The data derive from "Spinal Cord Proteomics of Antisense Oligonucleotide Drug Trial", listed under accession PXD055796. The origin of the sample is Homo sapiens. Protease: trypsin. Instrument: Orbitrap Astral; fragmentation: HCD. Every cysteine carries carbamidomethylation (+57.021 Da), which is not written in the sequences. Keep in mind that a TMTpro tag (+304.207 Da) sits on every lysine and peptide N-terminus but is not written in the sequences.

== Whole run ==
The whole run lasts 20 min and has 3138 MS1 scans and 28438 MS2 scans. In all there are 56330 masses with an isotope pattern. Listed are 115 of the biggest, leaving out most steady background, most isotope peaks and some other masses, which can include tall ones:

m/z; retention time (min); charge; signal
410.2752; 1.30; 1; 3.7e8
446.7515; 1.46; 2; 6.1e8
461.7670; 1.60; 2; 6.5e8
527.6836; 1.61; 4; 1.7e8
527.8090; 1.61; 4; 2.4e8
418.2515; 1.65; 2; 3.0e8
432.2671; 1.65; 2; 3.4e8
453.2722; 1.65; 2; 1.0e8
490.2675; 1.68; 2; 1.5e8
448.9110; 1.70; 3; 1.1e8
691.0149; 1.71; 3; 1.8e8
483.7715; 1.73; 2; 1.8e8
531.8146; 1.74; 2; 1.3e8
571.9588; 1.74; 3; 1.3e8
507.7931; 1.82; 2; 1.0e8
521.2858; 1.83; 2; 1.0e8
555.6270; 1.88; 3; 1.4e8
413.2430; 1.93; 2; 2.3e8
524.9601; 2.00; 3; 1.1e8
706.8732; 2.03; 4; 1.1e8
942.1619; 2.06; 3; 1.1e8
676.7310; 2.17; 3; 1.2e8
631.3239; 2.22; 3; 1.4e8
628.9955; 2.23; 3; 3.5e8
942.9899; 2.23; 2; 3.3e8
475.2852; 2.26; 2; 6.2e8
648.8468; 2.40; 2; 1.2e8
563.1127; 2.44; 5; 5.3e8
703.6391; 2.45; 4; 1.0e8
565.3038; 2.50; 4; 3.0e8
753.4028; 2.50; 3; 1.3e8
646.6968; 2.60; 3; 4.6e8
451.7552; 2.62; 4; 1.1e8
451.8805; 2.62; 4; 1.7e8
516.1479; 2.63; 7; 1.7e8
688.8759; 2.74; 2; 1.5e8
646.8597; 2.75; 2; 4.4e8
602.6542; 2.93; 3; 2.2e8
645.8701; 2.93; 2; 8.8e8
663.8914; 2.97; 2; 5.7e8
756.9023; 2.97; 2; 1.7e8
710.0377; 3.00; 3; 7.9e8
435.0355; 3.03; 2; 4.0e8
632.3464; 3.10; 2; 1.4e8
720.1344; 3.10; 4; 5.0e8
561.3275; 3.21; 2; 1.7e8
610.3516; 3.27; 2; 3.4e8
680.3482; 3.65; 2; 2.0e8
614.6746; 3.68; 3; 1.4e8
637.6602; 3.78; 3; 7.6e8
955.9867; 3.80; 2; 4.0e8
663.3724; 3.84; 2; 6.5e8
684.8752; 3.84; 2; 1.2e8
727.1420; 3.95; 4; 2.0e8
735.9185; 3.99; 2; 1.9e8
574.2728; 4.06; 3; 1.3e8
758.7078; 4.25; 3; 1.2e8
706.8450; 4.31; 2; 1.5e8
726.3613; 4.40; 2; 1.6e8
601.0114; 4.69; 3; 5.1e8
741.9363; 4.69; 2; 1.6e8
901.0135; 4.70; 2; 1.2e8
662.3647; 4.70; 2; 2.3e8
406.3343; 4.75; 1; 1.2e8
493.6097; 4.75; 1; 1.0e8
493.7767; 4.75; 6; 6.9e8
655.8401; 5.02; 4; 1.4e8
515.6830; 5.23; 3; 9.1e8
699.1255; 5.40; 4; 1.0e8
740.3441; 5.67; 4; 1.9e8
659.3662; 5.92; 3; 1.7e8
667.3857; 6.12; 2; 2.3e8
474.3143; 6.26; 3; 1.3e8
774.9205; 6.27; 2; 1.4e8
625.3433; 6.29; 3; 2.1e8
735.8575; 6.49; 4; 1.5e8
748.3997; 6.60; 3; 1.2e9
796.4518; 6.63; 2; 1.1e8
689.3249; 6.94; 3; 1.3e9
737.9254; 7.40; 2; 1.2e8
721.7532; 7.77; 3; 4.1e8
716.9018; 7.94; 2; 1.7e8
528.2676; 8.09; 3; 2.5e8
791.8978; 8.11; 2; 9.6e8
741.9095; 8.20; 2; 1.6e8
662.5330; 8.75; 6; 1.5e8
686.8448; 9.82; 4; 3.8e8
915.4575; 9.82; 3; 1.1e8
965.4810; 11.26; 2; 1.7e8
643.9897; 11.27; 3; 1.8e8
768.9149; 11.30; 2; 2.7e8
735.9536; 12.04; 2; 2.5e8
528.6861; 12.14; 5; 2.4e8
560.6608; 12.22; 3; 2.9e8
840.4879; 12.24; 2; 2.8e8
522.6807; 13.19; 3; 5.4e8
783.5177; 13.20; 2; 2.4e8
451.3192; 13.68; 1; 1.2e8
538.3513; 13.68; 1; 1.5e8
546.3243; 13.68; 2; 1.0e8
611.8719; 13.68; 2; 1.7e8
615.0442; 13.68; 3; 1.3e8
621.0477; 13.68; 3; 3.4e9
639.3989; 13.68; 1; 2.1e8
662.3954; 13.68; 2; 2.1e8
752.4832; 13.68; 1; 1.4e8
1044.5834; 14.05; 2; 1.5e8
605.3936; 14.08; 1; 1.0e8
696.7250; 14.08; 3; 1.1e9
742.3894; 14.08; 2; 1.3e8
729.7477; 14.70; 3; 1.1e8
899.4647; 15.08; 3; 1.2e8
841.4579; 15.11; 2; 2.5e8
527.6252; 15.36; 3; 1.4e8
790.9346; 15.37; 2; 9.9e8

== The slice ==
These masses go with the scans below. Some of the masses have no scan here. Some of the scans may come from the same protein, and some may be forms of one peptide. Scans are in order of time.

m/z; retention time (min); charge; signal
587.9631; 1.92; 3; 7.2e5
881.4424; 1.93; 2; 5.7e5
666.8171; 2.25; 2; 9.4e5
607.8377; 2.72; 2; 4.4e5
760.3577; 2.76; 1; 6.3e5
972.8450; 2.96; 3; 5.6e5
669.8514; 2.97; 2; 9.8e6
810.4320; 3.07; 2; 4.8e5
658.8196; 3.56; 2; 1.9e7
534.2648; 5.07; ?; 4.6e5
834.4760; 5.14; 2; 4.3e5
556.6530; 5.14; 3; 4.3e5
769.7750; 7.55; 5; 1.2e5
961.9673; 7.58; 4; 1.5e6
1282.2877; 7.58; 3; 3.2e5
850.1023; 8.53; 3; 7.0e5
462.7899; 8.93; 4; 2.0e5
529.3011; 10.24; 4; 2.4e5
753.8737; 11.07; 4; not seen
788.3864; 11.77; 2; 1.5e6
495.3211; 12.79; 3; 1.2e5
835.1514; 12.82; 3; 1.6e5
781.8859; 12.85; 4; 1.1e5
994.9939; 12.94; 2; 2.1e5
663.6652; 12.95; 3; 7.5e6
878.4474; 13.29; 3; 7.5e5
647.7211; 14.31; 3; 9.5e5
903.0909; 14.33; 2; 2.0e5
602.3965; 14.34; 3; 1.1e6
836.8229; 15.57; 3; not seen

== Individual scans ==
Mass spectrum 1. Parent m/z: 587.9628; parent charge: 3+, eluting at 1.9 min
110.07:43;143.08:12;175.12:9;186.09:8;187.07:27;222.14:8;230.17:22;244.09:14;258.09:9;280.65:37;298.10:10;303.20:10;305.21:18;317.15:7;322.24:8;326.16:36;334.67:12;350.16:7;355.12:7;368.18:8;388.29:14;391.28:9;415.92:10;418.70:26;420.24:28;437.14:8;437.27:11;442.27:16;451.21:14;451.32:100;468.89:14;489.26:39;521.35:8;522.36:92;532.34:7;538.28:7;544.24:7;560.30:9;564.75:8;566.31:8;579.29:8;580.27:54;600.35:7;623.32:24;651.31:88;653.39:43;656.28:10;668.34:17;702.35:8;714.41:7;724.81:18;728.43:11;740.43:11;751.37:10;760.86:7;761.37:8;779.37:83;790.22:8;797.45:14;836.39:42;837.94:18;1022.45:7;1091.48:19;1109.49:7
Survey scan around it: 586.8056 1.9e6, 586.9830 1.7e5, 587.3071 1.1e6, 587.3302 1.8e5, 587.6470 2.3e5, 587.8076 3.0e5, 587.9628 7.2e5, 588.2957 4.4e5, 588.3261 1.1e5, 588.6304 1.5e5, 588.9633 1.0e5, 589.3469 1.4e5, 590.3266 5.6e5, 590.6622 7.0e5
Possible peptides: {"N(deam)CAQGEGSMAK": "firm, 99%"}
From: (E3-independent) E2 ubiquitin-conjugating enzyme (UBE2O, Q9C0C9)
Fragment ions: 451.32 = y1, 522.36 = y2, 651.31 = b3, 779.37 = b4, 580.27 = b2, 653.39 = y3, 836.39 = b5, 420.24 = b1, 187.07 = internal GE, 623.32 = a3, 1091.48 = b8-H2O, 305.21 = cleaved tag, 797.45 = y5, 244.09 = internal GEG, 740.43 = y4, 751.37 = a4, 186.09 = internal QG, 1022.45 = b7, 1109.49 = b8

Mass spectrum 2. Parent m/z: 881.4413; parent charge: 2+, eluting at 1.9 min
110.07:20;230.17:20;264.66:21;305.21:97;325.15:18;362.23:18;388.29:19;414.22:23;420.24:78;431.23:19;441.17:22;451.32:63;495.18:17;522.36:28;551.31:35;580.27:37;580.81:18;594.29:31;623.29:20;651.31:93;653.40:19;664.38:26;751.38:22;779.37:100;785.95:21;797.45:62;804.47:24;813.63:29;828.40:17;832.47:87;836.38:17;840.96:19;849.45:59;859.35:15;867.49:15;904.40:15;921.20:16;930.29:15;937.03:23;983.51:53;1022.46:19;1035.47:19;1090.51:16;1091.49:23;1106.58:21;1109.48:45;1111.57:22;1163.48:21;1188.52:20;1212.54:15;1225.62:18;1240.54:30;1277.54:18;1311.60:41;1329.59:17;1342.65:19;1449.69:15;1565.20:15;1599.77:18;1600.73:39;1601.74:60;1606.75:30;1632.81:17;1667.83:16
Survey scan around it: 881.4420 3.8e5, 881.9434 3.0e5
The same neutral mass as scan 1, at another charge and at about the same time. The peaks in common include that scan's b4, b5, b7, b8, y1, y2, y3 and y5.
Possible peptides: {"N(deam)CAQGEGSMAK": "firm, 99%"}
From: (E3-independent) E2 ubiquitin-conjugating enzyme (UBE2O, Q9C0C9)
Fragment ions: 779.37 = b4, 305.21 = cleaved tag, 651.31 = b3, 420.24 = b1, 451.32 = y1, 797.45 = y5, 983.51 = y7, 1109.48 = b8, 580.27 = b2, 1240.54 = b9, 522.36 = y2, 1091.49 = b8-H2O, 1111.57 = y8, 1022.46 = b7, 653.40 = y3, 1342.65 = y10, 836.38 = b5, 1212.54 = a9

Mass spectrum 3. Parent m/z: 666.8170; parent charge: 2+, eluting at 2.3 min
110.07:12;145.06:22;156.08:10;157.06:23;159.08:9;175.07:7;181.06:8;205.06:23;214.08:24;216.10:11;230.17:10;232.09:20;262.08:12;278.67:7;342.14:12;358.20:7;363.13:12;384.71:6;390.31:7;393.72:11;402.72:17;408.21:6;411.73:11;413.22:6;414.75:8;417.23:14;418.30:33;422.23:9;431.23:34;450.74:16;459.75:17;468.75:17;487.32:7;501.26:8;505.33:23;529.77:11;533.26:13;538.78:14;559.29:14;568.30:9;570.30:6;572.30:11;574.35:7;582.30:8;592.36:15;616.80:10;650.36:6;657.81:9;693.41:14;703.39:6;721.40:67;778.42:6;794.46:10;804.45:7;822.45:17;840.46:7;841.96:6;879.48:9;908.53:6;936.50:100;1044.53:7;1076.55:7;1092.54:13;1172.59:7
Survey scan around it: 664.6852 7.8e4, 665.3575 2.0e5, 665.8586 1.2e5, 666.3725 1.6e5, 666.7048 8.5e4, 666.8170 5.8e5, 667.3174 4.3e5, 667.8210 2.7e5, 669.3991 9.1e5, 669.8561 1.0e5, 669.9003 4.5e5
Possible peptides: {"LSSETGGM(ox)GSS": "firm, 99%"}
From: Poly(rC)-binding protein 2 (PCBP2, Q15366)
Fragment ions: 936.50 = b7, 721.40 = b4, 418.30 = b1, 505.33 = b2, 232.09 = y3-H2O, 822.45 = b5, 592.36 = b3, 693.41 = a4, 262.08 = internal GGM(ox), 363.13 = internal TGGM(ox), 216.10 = internal TGG, 794.46 = a5, 657.81 = precursor-H2O++, 879.48 = b6, 390.31 = a1, 1076.55 = b9-CH4SO, 175.07 = y2-H2O, 804.45 = b5-H2O, 487.32 = b2-H2O, 574.35 = b3-H2O, 703.39 = b4-H2O

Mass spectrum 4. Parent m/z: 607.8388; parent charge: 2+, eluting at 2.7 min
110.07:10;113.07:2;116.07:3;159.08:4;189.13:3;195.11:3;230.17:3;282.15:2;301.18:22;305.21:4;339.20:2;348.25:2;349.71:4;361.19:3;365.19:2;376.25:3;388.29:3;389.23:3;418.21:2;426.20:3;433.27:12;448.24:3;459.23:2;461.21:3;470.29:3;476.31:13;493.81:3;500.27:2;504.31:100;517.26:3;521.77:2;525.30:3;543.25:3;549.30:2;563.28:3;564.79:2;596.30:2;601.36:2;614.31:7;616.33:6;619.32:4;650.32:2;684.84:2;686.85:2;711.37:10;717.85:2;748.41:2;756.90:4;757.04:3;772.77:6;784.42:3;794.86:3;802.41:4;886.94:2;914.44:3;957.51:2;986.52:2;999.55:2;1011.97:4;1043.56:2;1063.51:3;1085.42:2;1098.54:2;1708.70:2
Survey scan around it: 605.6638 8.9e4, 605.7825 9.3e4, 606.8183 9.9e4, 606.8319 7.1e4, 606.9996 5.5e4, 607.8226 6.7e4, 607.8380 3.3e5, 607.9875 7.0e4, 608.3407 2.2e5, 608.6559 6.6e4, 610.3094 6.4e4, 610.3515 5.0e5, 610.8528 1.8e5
Possible peptides: {"AGAPPPSGSAV": "firm, 99%"}
From: SRSF protein kinase 2 (SRPK2, P78362)
Fragment ions: 504.31 = b3, 476.31 = a3, 433.27 = b2, 711.37 = y8, 614.31 = y7, 159.08 = internal SA, 305.21 = cleaved tag, 189.13 = y2, 195.11 = internal PP, 517.26 = y6, 426.20 = internal PPSGS, 376.25 = b1, 601.36 = b4, 596.30 = y7-H2O, 348.25 = a1, 282.15 = internal PPS

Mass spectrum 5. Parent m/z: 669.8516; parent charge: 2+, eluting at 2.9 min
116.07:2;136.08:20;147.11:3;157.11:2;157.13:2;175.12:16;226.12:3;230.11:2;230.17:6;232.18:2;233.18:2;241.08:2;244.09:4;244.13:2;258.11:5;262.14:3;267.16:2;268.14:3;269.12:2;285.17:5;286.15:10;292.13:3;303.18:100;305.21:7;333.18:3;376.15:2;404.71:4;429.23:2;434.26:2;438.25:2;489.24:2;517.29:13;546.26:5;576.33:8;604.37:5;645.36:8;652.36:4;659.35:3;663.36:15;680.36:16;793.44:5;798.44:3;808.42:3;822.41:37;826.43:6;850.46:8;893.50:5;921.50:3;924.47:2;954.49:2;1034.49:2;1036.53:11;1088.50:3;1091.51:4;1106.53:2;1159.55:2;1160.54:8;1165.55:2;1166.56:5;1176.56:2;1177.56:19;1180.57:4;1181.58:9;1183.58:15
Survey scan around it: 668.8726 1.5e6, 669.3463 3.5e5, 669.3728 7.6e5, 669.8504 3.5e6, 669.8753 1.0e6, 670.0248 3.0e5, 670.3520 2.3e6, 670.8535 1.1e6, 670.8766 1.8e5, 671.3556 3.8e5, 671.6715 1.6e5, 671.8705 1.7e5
Possible peptides: {"PDYLGADQR": "firm, 99%"}
From: 26S proteasome regulatory subunit 7 (PSMC2, P35998)
Fragment ions: 303.18 = y2, 822.41 = y7, 136.08 = imm Y, 680.36 = b3, 175.12 = y1, 517.29 = b2, 1036.53 = b7, 286.15 = y2-NH3, 850.46 = b5, 305.21 = cleaved tag, 285.17 = y2-H2O, 793.44 = b4, 546.26 = y5, 652.36 = a3, 244.09 = internal DQ, 921.50 = b6, 659.35 = y6, 489.24 = y4, 157.11 = y1-H2O

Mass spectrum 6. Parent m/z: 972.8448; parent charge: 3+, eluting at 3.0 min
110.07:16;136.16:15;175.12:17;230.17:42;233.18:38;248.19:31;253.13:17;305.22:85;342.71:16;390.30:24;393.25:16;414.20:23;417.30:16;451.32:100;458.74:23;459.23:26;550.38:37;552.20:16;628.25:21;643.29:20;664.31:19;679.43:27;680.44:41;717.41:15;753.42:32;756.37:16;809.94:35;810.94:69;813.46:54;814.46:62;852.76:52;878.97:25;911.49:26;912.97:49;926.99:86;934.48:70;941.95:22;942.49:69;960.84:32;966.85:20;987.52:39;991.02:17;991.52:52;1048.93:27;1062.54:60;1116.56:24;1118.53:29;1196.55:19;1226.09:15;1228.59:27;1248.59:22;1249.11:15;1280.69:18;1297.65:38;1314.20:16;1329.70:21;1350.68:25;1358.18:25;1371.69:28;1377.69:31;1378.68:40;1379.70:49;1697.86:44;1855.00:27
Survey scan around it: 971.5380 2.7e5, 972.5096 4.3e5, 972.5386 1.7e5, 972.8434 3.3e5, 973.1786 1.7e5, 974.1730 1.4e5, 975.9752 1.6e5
Possible peptides: {"IGNTEDGAPHKEDEPSVGQVAR with an M+2 precursor": "good, 90%"}
From: (E3-independent) E2 ubiquitin-conjugating enzyme (UBE2O, Q9C0C9)
Fragment ions: 926.99 = y14++, 934.48 = b6, 942.49 = y9, 814.46 = y8 M+1, 1062.54 = b8, 813.46 = y8, 991.52 = b7, 809.94 = y12++, 911.49 = internal PHKED, 390.30 = a1, 991.02 = y16++, 175.12 = y1, 110.07 = imm H, 1249.11 = y21++

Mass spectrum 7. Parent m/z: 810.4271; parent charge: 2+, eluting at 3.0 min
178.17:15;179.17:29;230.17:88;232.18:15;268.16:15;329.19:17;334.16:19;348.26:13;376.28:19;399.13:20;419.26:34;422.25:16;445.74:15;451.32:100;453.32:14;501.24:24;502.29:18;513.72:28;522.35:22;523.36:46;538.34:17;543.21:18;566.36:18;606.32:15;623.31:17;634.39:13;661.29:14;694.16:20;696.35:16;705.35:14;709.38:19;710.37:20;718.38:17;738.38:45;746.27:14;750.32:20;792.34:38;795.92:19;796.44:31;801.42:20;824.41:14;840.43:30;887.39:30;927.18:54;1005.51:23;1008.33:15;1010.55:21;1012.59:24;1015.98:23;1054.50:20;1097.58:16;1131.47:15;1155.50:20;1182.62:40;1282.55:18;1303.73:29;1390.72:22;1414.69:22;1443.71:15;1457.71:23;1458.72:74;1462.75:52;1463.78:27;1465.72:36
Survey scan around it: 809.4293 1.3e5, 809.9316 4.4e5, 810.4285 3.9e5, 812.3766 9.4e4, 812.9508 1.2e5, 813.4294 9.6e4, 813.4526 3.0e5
Possible peptides: {"SMSVDETDK": "firm, 99%"}
From: Cordon-bleu protein-like 1 (COBLL1, Q53SF7)
Fragment ions: 451.32 = y1, 796.44 = y4, 1010.55 = y6, 1054.50 = b7, 801.42 = precursor-H2O++, 709.38 = b4, 566.36 = y2, 1097.58 = y7, 824.41 = b5

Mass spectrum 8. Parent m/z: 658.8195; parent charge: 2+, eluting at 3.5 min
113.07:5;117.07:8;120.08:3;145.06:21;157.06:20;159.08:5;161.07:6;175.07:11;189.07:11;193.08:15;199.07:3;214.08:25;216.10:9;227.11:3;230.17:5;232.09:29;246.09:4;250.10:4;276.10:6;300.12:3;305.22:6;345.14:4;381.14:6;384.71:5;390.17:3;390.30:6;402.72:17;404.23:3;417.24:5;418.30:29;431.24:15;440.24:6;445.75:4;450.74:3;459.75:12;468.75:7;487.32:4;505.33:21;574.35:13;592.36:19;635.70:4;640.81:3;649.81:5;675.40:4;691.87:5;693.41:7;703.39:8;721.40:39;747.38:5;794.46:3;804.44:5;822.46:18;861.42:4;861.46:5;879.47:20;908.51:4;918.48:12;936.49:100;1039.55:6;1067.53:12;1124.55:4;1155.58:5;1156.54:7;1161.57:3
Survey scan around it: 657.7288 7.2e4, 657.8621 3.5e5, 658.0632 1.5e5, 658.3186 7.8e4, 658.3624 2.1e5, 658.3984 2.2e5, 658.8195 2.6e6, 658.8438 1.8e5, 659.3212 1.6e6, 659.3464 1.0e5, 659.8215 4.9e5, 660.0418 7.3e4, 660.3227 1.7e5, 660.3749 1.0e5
Relative to scan 3, this peptide measures about 16.00 Da lighter. Shared peaks include that scan's b1, b2, b3, b4, b5, b6 and b7.
Possible peptides: {"LSSETGGMGSS": "firm, 99%"}
From: Poly(rC)-binding protein 2 (PCBP2, Q15366)
Fragment ions: 936.49 = b7, 721.40 = b4, 418.30 = b1, 232.09 = y3-H2O, 505.33 = b2, 145.06 = internal GS, 879.47 = b6, 592.36 = b3, 822.46 = b5, 193.08 = y2, 574.35 = b3-H2O, 918.48 = b7-H2O, 1067.53 = b8, 175.07 = y2-H2O, 189.07 = internal GM, 216.10 = internal TGG, 703.39 = b4-H2O, 117.07 = internal GS-CO, 693.41 = a4, 305.22 = cleaved tag, 161.07 = internal GM-CO, 390.30 = a1, 276.10 = internal MGS, 381.14 = y4, 804.44 = b5-H2O, 649.81 = precursor-H2O++, 159.08 = internal TG, 861.46 = b6-H2O, 250.10 = y3, 487.32 = b2-H2O, 246.09 = internal GGM, 1124.55 = b9, 794.46 = a5

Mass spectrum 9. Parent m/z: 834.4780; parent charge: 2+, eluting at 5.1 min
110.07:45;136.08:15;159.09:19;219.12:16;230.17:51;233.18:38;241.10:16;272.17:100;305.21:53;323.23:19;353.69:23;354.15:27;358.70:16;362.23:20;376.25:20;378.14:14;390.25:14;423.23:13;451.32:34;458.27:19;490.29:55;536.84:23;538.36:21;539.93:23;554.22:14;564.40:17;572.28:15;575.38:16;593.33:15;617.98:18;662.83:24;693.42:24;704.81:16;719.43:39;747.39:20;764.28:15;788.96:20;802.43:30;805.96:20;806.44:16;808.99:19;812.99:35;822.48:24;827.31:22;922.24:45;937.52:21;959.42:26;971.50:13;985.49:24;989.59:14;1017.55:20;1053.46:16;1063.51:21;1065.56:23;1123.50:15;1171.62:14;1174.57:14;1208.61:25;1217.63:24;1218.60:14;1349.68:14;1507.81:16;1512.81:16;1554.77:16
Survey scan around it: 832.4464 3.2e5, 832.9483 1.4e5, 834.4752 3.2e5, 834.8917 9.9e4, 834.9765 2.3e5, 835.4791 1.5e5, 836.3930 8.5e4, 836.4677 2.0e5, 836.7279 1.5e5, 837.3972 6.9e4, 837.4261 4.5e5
Possible peptides: {"GQLQDELEK": "good, 90%"}
From: ELKS/Rab6-interacting/CAST family member 1 (ERC1, Q8IUD2)
Fragment ions: 490.29 = b2, 305.21 = cleaved tag, 451.32 = y1, 1217.63 = b8, 822.48 = y4, 1065.56 = y6, 937.52 = y5, 362.23 = b1, 575.38 = a3

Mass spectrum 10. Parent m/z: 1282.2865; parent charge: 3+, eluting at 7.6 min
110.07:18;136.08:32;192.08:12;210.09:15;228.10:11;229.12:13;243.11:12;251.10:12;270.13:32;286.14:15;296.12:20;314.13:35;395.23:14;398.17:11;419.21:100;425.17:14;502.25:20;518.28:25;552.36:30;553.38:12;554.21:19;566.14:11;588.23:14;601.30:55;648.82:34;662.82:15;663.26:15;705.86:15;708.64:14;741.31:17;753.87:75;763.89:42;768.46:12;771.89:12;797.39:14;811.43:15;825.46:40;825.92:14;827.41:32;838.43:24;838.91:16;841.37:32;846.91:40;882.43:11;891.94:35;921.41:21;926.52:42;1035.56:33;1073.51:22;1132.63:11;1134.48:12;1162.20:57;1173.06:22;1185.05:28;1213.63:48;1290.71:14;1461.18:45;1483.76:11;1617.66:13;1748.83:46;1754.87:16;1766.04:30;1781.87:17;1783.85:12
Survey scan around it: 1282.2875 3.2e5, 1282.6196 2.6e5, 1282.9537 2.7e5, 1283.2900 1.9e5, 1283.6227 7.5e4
Possible peptides: {"EHEHVVECISWAPESSYSSISEATGSETK": "good, 90%"}
From: Platelet-activating factor acetylhydrolase IB subunit beta (PAFAH1B1, P43034)
Fragment ions: 419.21 = b4++, 753.87 = b10-H2O++, 1213.63 = y9, 926.52 = y6, 846.91 = b11-H2O++, 825.46 = y5, 314.13 = internal PES, 1035.56 = b6, 136.08 = imm Y, 552.36 = y2, 518.28 = b6++, 1173.06 = b17++, 296.12 = internal PES-H2O, 110.07 = imm H, 1781.87 = b12, 662.82 = b8++, 425.17 = internal SSYS, 1483.76 = y12-NH3, 882.43 = b12-H2O++

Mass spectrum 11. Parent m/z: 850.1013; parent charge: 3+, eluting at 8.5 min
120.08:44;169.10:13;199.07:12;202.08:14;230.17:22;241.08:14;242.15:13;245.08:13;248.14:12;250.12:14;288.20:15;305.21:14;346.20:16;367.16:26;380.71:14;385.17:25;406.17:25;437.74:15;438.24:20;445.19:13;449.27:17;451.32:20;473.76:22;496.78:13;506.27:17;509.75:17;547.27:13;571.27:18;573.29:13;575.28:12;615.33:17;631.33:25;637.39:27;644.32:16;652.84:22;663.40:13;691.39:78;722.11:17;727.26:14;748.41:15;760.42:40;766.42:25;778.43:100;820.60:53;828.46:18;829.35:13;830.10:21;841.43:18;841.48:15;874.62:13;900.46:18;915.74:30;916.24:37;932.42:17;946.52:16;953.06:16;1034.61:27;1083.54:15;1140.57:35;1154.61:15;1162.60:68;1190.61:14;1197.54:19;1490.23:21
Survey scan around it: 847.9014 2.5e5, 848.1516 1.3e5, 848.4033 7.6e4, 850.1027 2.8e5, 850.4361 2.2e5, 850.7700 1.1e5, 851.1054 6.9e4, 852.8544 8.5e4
Possible peptides: {"GSLESPATDVFGSTEEGEK": "firm, 99%"}
From: 26S proteasome non-ATPase regulatory subunit 12 (PSMD12, O00232)
Fragment ions: 778.43 = b5, 691.39 = b4, 1162.60 = b9, 120.08 = imm F, 760.42 = b5-H2O, 1140.57 = y8, 637.39 = y3, 766.42 = y4, 385.17 = internal ESPA, 451.32 = y1, 449.27 = b2, 946.52 = b7, 644.32 = y9++, 748.41 = y4-H2O, 1083.54 = y7, 305.21 = cleaved tag, 663.40 = a4

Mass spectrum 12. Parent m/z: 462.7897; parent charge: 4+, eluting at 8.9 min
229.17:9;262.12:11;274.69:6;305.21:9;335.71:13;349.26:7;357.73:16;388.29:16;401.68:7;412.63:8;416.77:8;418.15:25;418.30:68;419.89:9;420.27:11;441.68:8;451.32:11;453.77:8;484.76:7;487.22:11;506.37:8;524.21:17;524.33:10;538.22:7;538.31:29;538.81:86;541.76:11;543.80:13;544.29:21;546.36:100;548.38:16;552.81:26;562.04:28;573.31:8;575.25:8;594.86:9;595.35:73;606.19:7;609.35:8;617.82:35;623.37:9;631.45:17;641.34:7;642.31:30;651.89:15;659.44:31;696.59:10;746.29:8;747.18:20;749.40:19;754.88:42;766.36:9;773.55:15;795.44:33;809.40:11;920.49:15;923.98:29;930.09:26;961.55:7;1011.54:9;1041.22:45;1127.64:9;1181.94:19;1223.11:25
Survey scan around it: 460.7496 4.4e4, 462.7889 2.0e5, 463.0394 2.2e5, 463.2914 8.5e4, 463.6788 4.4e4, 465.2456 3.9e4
Possible peptides: {"LAGIIN(-nh3)FQRPK": "tentative, 60%", "LAGIINFQ(-nh3)RPK": "speculative, 10%"}
These differ only in where the modification sits.
From: 26S proteasome non-ATPase regulatory subunit 12 (PSMD12, O00232), if the peptide is right
Fragment ions (first sequence): 546.36 = b3, 538.81 = y6++, 595.35 = y7++, 418.30 = b1, 659.44 = b4, 631.45 = a4, 651.89 = y8++, 451.32 = y1, 1127.64 = b8-NH3, 305.21 = cleaved tag, 416.77 = y4++, 274.69 = y2++

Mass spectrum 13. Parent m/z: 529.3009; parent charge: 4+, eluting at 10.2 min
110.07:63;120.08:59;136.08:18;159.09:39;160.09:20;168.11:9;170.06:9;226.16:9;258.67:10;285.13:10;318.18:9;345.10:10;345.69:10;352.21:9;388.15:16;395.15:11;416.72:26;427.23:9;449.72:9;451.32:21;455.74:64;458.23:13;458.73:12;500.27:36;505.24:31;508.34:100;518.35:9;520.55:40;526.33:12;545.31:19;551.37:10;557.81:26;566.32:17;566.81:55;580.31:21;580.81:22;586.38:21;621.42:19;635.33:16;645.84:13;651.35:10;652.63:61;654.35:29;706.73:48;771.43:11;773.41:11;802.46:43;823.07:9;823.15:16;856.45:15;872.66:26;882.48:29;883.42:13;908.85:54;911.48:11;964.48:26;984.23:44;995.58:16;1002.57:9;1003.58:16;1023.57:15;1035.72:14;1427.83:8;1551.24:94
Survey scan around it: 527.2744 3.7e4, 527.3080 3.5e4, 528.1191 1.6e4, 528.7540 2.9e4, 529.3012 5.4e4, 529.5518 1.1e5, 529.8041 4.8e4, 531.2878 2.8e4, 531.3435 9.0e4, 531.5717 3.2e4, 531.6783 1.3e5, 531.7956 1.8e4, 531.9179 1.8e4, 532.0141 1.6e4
Possible peptides: {"GFTYHLHFWLGK": "firm, 99%"}
From: Scinderin (SCIN, Q9Y6U3)
Fragment ions: 508.34 = y2, 455.74 = b5++, 110.07 = imm H, 120.08 = imm F, 159.09 = imm W, 654.35 = b8++, 580.81 = b7++, 451.32 = y1, 621.42 = y3, 136.08 = imm Y, 1023.57 = b6, 773.41 = b4, 226.16 = y1++

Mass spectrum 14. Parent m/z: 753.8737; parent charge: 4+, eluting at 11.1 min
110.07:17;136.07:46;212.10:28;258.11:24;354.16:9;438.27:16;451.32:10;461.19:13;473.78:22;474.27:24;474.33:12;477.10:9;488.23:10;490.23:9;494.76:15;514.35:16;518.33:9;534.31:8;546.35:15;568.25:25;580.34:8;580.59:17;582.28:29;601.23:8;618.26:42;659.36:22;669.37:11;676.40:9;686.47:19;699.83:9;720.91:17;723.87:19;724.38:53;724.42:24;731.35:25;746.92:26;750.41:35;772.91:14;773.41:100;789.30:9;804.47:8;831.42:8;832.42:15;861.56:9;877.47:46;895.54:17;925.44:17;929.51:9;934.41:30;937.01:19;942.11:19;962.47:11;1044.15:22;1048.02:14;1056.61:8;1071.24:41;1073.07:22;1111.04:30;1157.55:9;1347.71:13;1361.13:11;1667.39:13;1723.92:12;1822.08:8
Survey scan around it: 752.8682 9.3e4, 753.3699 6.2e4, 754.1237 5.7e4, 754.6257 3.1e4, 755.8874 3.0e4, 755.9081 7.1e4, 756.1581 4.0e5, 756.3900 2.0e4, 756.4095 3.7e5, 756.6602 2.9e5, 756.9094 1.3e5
Possible peptides: {"ALGYHTQELEVYQELSDLPGECR with an M+1 precursor": "good, 90%"}
From: Tetratricopeptide repeat protein 28 (TTC28, Q96AY4)
Fragment ions: 773.41 = b11++, 724.38 = b10++ M+1, 136.07 = imm Y, 618.26 = y5, 731.35 = y6, 474.27 = b6++, 659.36 = b9++, 723.87 = b10++, 110.07 = imm H, 546.35 = b3, 929.51 = b6-H2O, 601.23 = y5-NH3

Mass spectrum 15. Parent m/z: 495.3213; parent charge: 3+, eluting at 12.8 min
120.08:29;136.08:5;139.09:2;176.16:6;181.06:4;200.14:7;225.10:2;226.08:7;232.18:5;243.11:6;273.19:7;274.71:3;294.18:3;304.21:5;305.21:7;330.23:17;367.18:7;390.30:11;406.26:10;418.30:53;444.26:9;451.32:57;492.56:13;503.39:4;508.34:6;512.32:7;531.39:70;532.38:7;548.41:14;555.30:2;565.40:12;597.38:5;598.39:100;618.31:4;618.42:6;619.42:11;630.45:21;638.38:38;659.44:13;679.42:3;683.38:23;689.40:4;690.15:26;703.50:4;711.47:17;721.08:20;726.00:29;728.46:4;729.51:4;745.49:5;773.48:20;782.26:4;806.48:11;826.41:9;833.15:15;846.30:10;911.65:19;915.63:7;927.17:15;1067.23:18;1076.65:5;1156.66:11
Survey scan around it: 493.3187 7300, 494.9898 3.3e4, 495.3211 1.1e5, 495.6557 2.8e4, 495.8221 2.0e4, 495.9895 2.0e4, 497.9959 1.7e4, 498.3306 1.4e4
Possible peptides: {"LLQNLFK": "tentative, 45%", "LIQNLFK": "tentative, 45%"}
The sequence fits with Ile and with Leu.
From: Piwi-like protein 1 (PIWIL1, Q96J94) (or a close relative)
Fragment ions (first sequence): 598.39 = y2, 531.39 = b2, 451.32 = y1, 418.30 = b1, 120.08 = imm F, 773.48 = b4, 711.47 = y3, 659.44 = b3, 390.30 = a1, 305.21 = cleaved tag, 243.11 = internal QN, 745.49 = a4, 503.39 = a2

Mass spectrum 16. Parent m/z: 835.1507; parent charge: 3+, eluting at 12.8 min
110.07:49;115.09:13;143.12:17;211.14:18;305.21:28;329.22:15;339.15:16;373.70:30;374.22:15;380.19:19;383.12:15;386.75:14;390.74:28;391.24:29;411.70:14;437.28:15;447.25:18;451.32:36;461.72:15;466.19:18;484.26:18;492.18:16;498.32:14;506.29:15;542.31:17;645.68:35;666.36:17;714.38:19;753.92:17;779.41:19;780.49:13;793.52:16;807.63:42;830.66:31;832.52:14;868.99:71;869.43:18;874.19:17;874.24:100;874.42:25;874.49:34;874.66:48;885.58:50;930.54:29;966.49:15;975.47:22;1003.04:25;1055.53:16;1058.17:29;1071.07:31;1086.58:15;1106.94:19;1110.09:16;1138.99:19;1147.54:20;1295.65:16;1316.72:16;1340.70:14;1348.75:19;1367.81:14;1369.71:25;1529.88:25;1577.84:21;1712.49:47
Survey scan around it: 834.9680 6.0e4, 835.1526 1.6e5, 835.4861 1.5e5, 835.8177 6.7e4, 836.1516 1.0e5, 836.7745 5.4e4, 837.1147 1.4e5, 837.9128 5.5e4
Possible peptides: {"LGISPLMLAAMNGHTAAVK": "tentative, 60%"}
From: Ankyrin repeat domain-containing protein 17 (ANKRD17, O75179), if the peptide is right
Fragment ions: 885.58 = b6, 110.07 = imm H, 451.32 = y1, 305.21 = cleaved tag, 542.31 = y8-H2O++, 793.52 = y5

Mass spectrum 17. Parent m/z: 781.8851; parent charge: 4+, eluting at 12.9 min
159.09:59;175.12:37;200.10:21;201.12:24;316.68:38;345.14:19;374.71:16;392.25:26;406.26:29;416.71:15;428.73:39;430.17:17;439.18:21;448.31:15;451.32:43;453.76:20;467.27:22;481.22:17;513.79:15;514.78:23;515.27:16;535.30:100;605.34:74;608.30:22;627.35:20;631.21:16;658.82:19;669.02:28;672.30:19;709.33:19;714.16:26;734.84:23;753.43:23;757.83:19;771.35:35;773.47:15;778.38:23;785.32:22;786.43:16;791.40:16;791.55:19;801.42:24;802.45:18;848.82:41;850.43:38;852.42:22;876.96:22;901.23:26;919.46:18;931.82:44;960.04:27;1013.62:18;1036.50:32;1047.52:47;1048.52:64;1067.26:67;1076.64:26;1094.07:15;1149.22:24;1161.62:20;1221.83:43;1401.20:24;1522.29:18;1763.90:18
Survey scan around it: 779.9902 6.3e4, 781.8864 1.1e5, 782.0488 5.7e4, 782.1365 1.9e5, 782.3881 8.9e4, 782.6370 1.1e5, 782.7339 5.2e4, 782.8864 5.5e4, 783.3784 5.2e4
Possible peptides: {"TEPM(ox)AWNETADLGLDIGAQGEPLGYR": "good, 90%"}
From: Catenin beta-1 (CTNNB1, P35222)
Fragment ions: 535.30 = b2, 605.34 = y5, 159.09 = imm W, 1047.52 = y10, 850.43 = b5, 175.12 = y1, 1036.50 = b6, 406.26 = b1, 919.46 = y8, 430.17 = internal WNE, 786.43 = b5-CH4SO, 515.27 = y10-H2O++, 791.40 = y7

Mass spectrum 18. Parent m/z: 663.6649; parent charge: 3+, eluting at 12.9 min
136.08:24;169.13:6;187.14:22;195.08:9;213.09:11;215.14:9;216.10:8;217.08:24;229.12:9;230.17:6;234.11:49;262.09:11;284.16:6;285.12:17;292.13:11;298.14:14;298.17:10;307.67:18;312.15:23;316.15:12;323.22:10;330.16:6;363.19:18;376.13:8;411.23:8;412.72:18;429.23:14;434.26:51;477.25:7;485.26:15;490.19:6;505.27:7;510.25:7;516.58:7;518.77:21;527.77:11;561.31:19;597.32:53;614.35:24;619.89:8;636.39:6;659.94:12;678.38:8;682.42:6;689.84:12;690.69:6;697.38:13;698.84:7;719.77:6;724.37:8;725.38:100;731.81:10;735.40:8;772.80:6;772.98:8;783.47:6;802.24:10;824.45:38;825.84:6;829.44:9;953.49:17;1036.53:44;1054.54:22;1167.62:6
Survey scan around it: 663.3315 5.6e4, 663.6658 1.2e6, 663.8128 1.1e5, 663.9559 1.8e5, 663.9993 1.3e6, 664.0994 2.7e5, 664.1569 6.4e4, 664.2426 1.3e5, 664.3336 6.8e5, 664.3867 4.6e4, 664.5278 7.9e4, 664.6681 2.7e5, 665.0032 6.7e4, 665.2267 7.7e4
Possible peptides: {"EYQVETIVDTLCTN": "firm, 99%"}
From: Cullin-associated NEDD8-dissociated protein 1 (CAND1, Q86VP6) (or a close relative)
Fragment ions: 725.38 = b3, 597.32 = b2, 434.26 = b1, 234.11 = y2, 1036.53 = b6-H2O, 824.45 = b4, 136.08 = imm Y, 217.08 = y2-NH3, 312.15 = internal VET-H2O, 187.14 = internal TI-CO, 1054.54 = b6, 953.49 = b5, 298.14 = internal VDT-H2O, 697.38 = a3, 316.15 = internal VDT, 262.09 = internal CT, 292.13 = internal YQ, 229.12 = internal VE, 215.14 = internal TI, 376.13 = y3-H2O, 216.10 = y2-H2O, 1167.62 = b7, 330.16 = internal VET, 490.19 = y4-NH3

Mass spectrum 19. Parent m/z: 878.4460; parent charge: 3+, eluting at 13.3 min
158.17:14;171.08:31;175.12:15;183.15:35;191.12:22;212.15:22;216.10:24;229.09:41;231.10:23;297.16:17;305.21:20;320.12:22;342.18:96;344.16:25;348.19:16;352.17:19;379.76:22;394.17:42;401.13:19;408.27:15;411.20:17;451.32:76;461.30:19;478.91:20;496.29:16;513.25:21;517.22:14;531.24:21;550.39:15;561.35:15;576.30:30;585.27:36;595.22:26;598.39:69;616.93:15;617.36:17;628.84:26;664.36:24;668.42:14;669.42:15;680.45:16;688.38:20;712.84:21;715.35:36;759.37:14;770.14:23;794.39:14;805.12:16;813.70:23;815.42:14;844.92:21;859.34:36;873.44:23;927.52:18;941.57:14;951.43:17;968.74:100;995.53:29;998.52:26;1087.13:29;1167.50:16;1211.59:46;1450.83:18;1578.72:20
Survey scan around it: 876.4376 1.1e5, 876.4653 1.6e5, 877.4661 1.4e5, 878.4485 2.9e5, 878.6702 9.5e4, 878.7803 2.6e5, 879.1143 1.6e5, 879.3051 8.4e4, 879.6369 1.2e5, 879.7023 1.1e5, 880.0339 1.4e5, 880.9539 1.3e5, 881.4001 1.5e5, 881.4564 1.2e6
Possible peptides: unassigned

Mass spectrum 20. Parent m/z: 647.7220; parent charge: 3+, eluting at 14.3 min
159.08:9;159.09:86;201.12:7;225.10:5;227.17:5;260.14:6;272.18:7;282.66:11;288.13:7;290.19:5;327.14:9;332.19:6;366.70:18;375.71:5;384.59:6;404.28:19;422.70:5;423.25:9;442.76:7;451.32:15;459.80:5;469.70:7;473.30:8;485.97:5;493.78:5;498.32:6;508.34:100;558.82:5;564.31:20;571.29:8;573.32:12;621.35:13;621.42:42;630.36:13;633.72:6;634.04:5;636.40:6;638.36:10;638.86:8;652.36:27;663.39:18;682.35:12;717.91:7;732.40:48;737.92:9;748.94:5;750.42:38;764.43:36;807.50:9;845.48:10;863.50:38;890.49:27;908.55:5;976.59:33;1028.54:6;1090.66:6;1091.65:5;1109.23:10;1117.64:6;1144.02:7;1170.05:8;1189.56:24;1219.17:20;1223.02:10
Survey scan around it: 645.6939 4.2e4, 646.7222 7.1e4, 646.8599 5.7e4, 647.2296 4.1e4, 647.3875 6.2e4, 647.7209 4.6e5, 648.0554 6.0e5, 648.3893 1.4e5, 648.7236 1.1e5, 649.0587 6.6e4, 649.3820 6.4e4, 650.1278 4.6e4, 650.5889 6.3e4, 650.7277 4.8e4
Possible peptides: {"VCVSLLGTWIGK": "firm, 99%"}
From: (E3-independent) E2 ubiquitin-conjugating enzyme (UBE2O, Q9C0C9)
Fragment ions: 508.34 = y2, 159.09 = imm W, 732.40 = b4-H2O, 621.42 = y3, 863.50 = b5, 750.42 = b4, 976.59 = b6, 564.31 = b2, 404.28 = b1, 663.39 = b3, 451.32 = y1, 845.48 = b5-H2O, 807.50 = y4, 159.08 = internal GT, 201.12 = internal SL, 288.13 = internal TW, 260.14 = internal TW-CO, 908.55 = y5, 227.17 = internal LL

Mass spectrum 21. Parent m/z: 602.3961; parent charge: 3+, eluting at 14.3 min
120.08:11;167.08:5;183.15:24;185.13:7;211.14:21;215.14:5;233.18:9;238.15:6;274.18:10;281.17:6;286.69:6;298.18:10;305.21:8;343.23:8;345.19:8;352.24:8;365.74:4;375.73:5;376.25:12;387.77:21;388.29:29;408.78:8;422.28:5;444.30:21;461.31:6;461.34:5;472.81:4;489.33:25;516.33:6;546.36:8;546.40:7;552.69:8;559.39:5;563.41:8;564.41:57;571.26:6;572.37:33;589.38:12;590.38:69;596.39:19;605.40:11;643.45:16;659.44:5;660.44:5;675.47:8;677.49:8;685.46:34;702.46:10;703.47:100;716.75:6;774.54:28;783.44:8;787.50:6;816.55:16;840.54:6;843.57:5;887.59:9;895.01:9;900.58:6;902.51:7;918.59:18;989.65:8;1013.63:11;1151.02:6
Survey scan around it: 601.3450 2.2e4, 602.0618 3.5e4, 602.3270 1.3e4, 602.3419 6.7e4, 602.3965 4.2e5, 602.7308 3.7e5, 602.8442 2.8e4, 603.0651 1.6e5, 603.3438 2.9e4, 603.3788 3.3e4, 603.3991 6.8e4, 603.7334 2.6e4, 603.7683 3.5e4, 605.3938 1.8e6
Possible peptides: {"ALTLIAGSPLKI": "firm, 99%"}
From: Cullin-associated NEDD8-dissociated protein 1 (CAND1, Q86VP6)
Fragment ions: 703.47 = b4, 590.38 = b3, 564.41 = y2, 685.46 = b4-H2O, 572.37 = b3-H2O, 774.54 = y4, 489.33 = b2, 183.15 = internal PL-CO, 211.14 = internal PL, 387.77 = y4++, 596.39 = precursor-H2O+++, 918.59 = y6, 816.55 = b5, 643.45 = internal PLK, 376.25 = b1, 1013.63 = b8-H2O, 298.18 = internal SPL, 887.59 = b6, 677.49 = y3, 305.21 = cleaved tag, 675.47 = a4, 989.65 = y7, 185.13 = internal IA, 546.40 = y2-H2O, 900.58 = y6-H2O, 422.28 = y5-H2O++, 215.14 = internal LT, 461.34 = a2, 843.57 = y5-H2O

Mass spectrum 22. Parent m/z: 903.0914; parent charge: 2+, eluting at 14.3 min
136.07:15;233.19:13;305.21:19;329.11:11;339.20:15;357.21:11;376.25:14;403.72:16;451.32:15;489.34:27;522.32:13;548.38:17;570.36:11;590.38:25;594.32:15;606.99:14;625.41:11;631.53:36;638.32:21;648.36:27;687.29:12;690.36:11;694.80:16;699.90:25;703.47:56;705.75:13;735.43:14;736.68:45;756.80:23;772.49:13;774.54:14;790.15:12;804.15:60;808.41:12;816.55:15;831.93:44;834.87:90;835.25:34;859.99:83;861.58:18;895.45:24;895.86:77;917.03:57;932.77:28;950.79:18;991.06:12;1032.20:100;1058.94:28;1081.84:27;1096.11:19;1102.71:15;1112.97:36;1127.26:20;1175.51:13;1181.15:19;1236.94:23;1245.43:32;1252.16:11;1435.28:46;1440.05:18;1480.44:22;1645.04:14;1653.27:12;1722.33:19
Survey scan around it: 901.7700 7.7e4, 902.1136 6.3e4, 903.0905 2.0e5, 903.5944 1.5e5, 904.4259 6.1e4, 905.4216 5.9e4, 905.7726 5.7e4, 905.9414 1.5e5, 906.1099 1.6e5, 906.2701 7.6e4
The same neutral mass as scan 21, in a different charge state and at about the same time. The peaks in common include scan 21's b1, b2, b3, b4, b5 and y4.
Possible peptides: {"ALTLIAGSPLKI": "fair, 80%"}
From: Cullin-associated NEDD8-dissociated protein 1 (CAND1, Q86VP6), if the peptide is right
Fragment ions: 703.47 = b4, 489.34 = b2, 590.38 = b3, 305.21 = cleaved tag, 861.58 = y5, 816.55 = b5, 1102.71 = y8, 376.25 = b1, 774.54 = y4

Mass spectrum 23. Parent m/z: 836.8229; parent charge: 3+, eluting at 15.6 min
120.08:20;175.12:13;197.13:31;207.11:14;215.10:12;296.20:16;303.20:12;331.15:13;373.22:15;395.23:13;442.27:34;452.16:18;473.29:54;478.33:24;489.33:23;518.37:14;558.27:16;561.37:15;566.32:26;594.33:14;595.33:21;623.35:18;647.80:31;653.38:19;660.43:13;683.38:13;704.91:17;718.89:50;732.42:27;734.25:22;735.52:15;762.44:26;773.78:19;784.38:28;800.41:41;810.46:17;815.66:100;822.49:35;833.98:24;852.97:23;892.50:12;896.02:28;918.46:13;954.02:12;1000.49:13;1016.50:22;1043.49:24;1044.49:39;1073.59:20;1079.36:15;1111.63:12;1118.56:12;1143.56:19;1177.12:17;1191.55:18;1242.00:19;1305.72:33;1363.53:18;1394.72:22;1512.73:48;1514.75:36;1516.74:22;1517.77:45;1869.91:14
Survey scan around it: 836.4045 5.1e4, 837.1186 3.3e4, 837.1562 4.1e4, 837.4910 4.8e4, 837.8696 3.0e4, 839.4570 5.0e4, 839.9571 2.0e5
Possible peptides: {"GFGGPYCVPVVPLPSILK": "speculative, 20%", "ALINMSSLPAQDKIRSR": "speculative, 10%"}
More than one sequence is compatible with the scan.
From: Reelin (RELN, P78509), if the peptide is right
Fragment ions (first sequence): 566.32 = b3, 1043.49 = b7, 120.08 = imm F, 623.35 = b4

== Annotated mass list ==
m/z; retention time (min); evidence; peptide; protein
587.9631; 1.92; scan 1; N(deam)CAQGEGSMAK; UBE2O
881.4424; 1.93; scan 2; N(deam)CAQGEGSMAK; UBE2O
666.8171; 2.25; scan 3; LSSETGGM(ox)GSS; PCBP2
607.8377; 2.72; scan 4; AGAPPPSGSAV; SRPK2
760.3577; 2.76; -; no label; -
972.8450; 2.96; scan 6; IGNTEDGAPHKEDEPSVGQVAR with an M+2 precursor; UBE2O
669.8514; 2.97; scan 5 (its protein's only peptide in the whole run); PDYLGADQR; PSMC2 (rests on one peptide)
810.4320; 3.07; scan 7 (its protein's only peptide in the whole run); SMSVDETDK; COBLL1 (rests on one peptide)
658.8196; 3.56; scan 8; LSSETGGMGSS; PCBP2
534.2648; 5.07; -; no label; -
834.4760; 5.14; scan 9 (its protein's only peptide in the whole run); GQLQDELEK; ERC1 (rests on one peptide)
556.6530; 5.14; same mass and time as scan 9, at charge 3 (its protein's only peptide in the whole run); GQLQDELEK; ERC1 (rests on one peptide)
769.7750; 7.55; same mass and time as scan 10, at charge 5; EHEHVVECISWAPESSYSSISEATGSETK; PAFAH1B1
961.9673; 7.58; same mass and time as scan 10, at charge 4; EHEHVVECISWAPESSYSSISEATGSETK; PAFAH1B1
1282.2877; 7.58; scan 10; EHEHVVECISWAPESSYSSISEATGSETK; PAFAH1B1
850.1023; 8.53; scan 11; GSLESPATDVFGSTEEGEK; PSMD12
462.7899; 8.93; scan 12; LAGIIN(-nh3)FQRPK (uncertain); PSMD12, if the peptide is right
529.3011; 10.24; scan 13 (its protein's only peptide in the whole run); GFTYHLHFWLGK; SCIN (rests on one peptide)
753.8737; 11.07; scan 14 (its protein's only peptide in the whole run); ALGYHTQELEVYQELSDLPGECR with an M+1 precursor; TTC28 (rests on one peptide)
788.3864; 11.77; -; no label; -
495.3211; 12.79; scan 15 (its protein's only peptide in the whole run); LLQNLFK (I or L uncertain); PIWIL1 (or a close relative) (rests on one peptide)
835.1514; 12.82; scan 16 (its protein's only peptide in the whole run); LGISPLMLAAMNGHTAAVK (uncertain); ANKRD17, if the peptide is right (rests on one peptide)
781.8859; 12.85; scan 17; TEPM(ox)AWNETADLGLDIGAQGEPLGYR; CTNNB1
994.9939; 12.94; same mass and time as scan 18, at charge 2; EYQVETIVDTLCTN; CAND1 (or a close relative)
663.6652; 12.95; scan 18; EYQVETIVDTLCTN; CAND1 (or a close relative)
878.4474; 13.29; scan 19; no label; -
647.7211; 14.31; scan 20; VCVSLLGTWIGK; UBE2O
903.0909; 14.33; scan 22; ALTLIAGSPLKI (uncertain); CAND1, if the peptide is right
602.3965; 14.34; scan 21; ALTLIAGSPLKI; CAND1
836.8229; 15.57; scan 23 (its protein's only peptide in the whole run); GFGGPYCVPVVPLPSILK (only a guess); RELN, if the peptide is right (rests on one peptide)

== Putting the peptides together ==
- Scans 1, 2, 6 and 20: 3 peptides of (E3-independent) E2 ubiquitin-conjugating enzyme (UBE2O, Q9C0C9). These scans cover residues 374-384, 662-683 and 1039-1050 of its 1292 residues.
- Scans 18 and 21: 2 peptides of Cullin-associated NEDD8-dissociated protein 1 (CAND1, Q86VP6). These scans cover residues 81-94 and 631-642 of its 1230 residues. 1 of the peptides could also come from a close relative. Scan 22 may belong here too.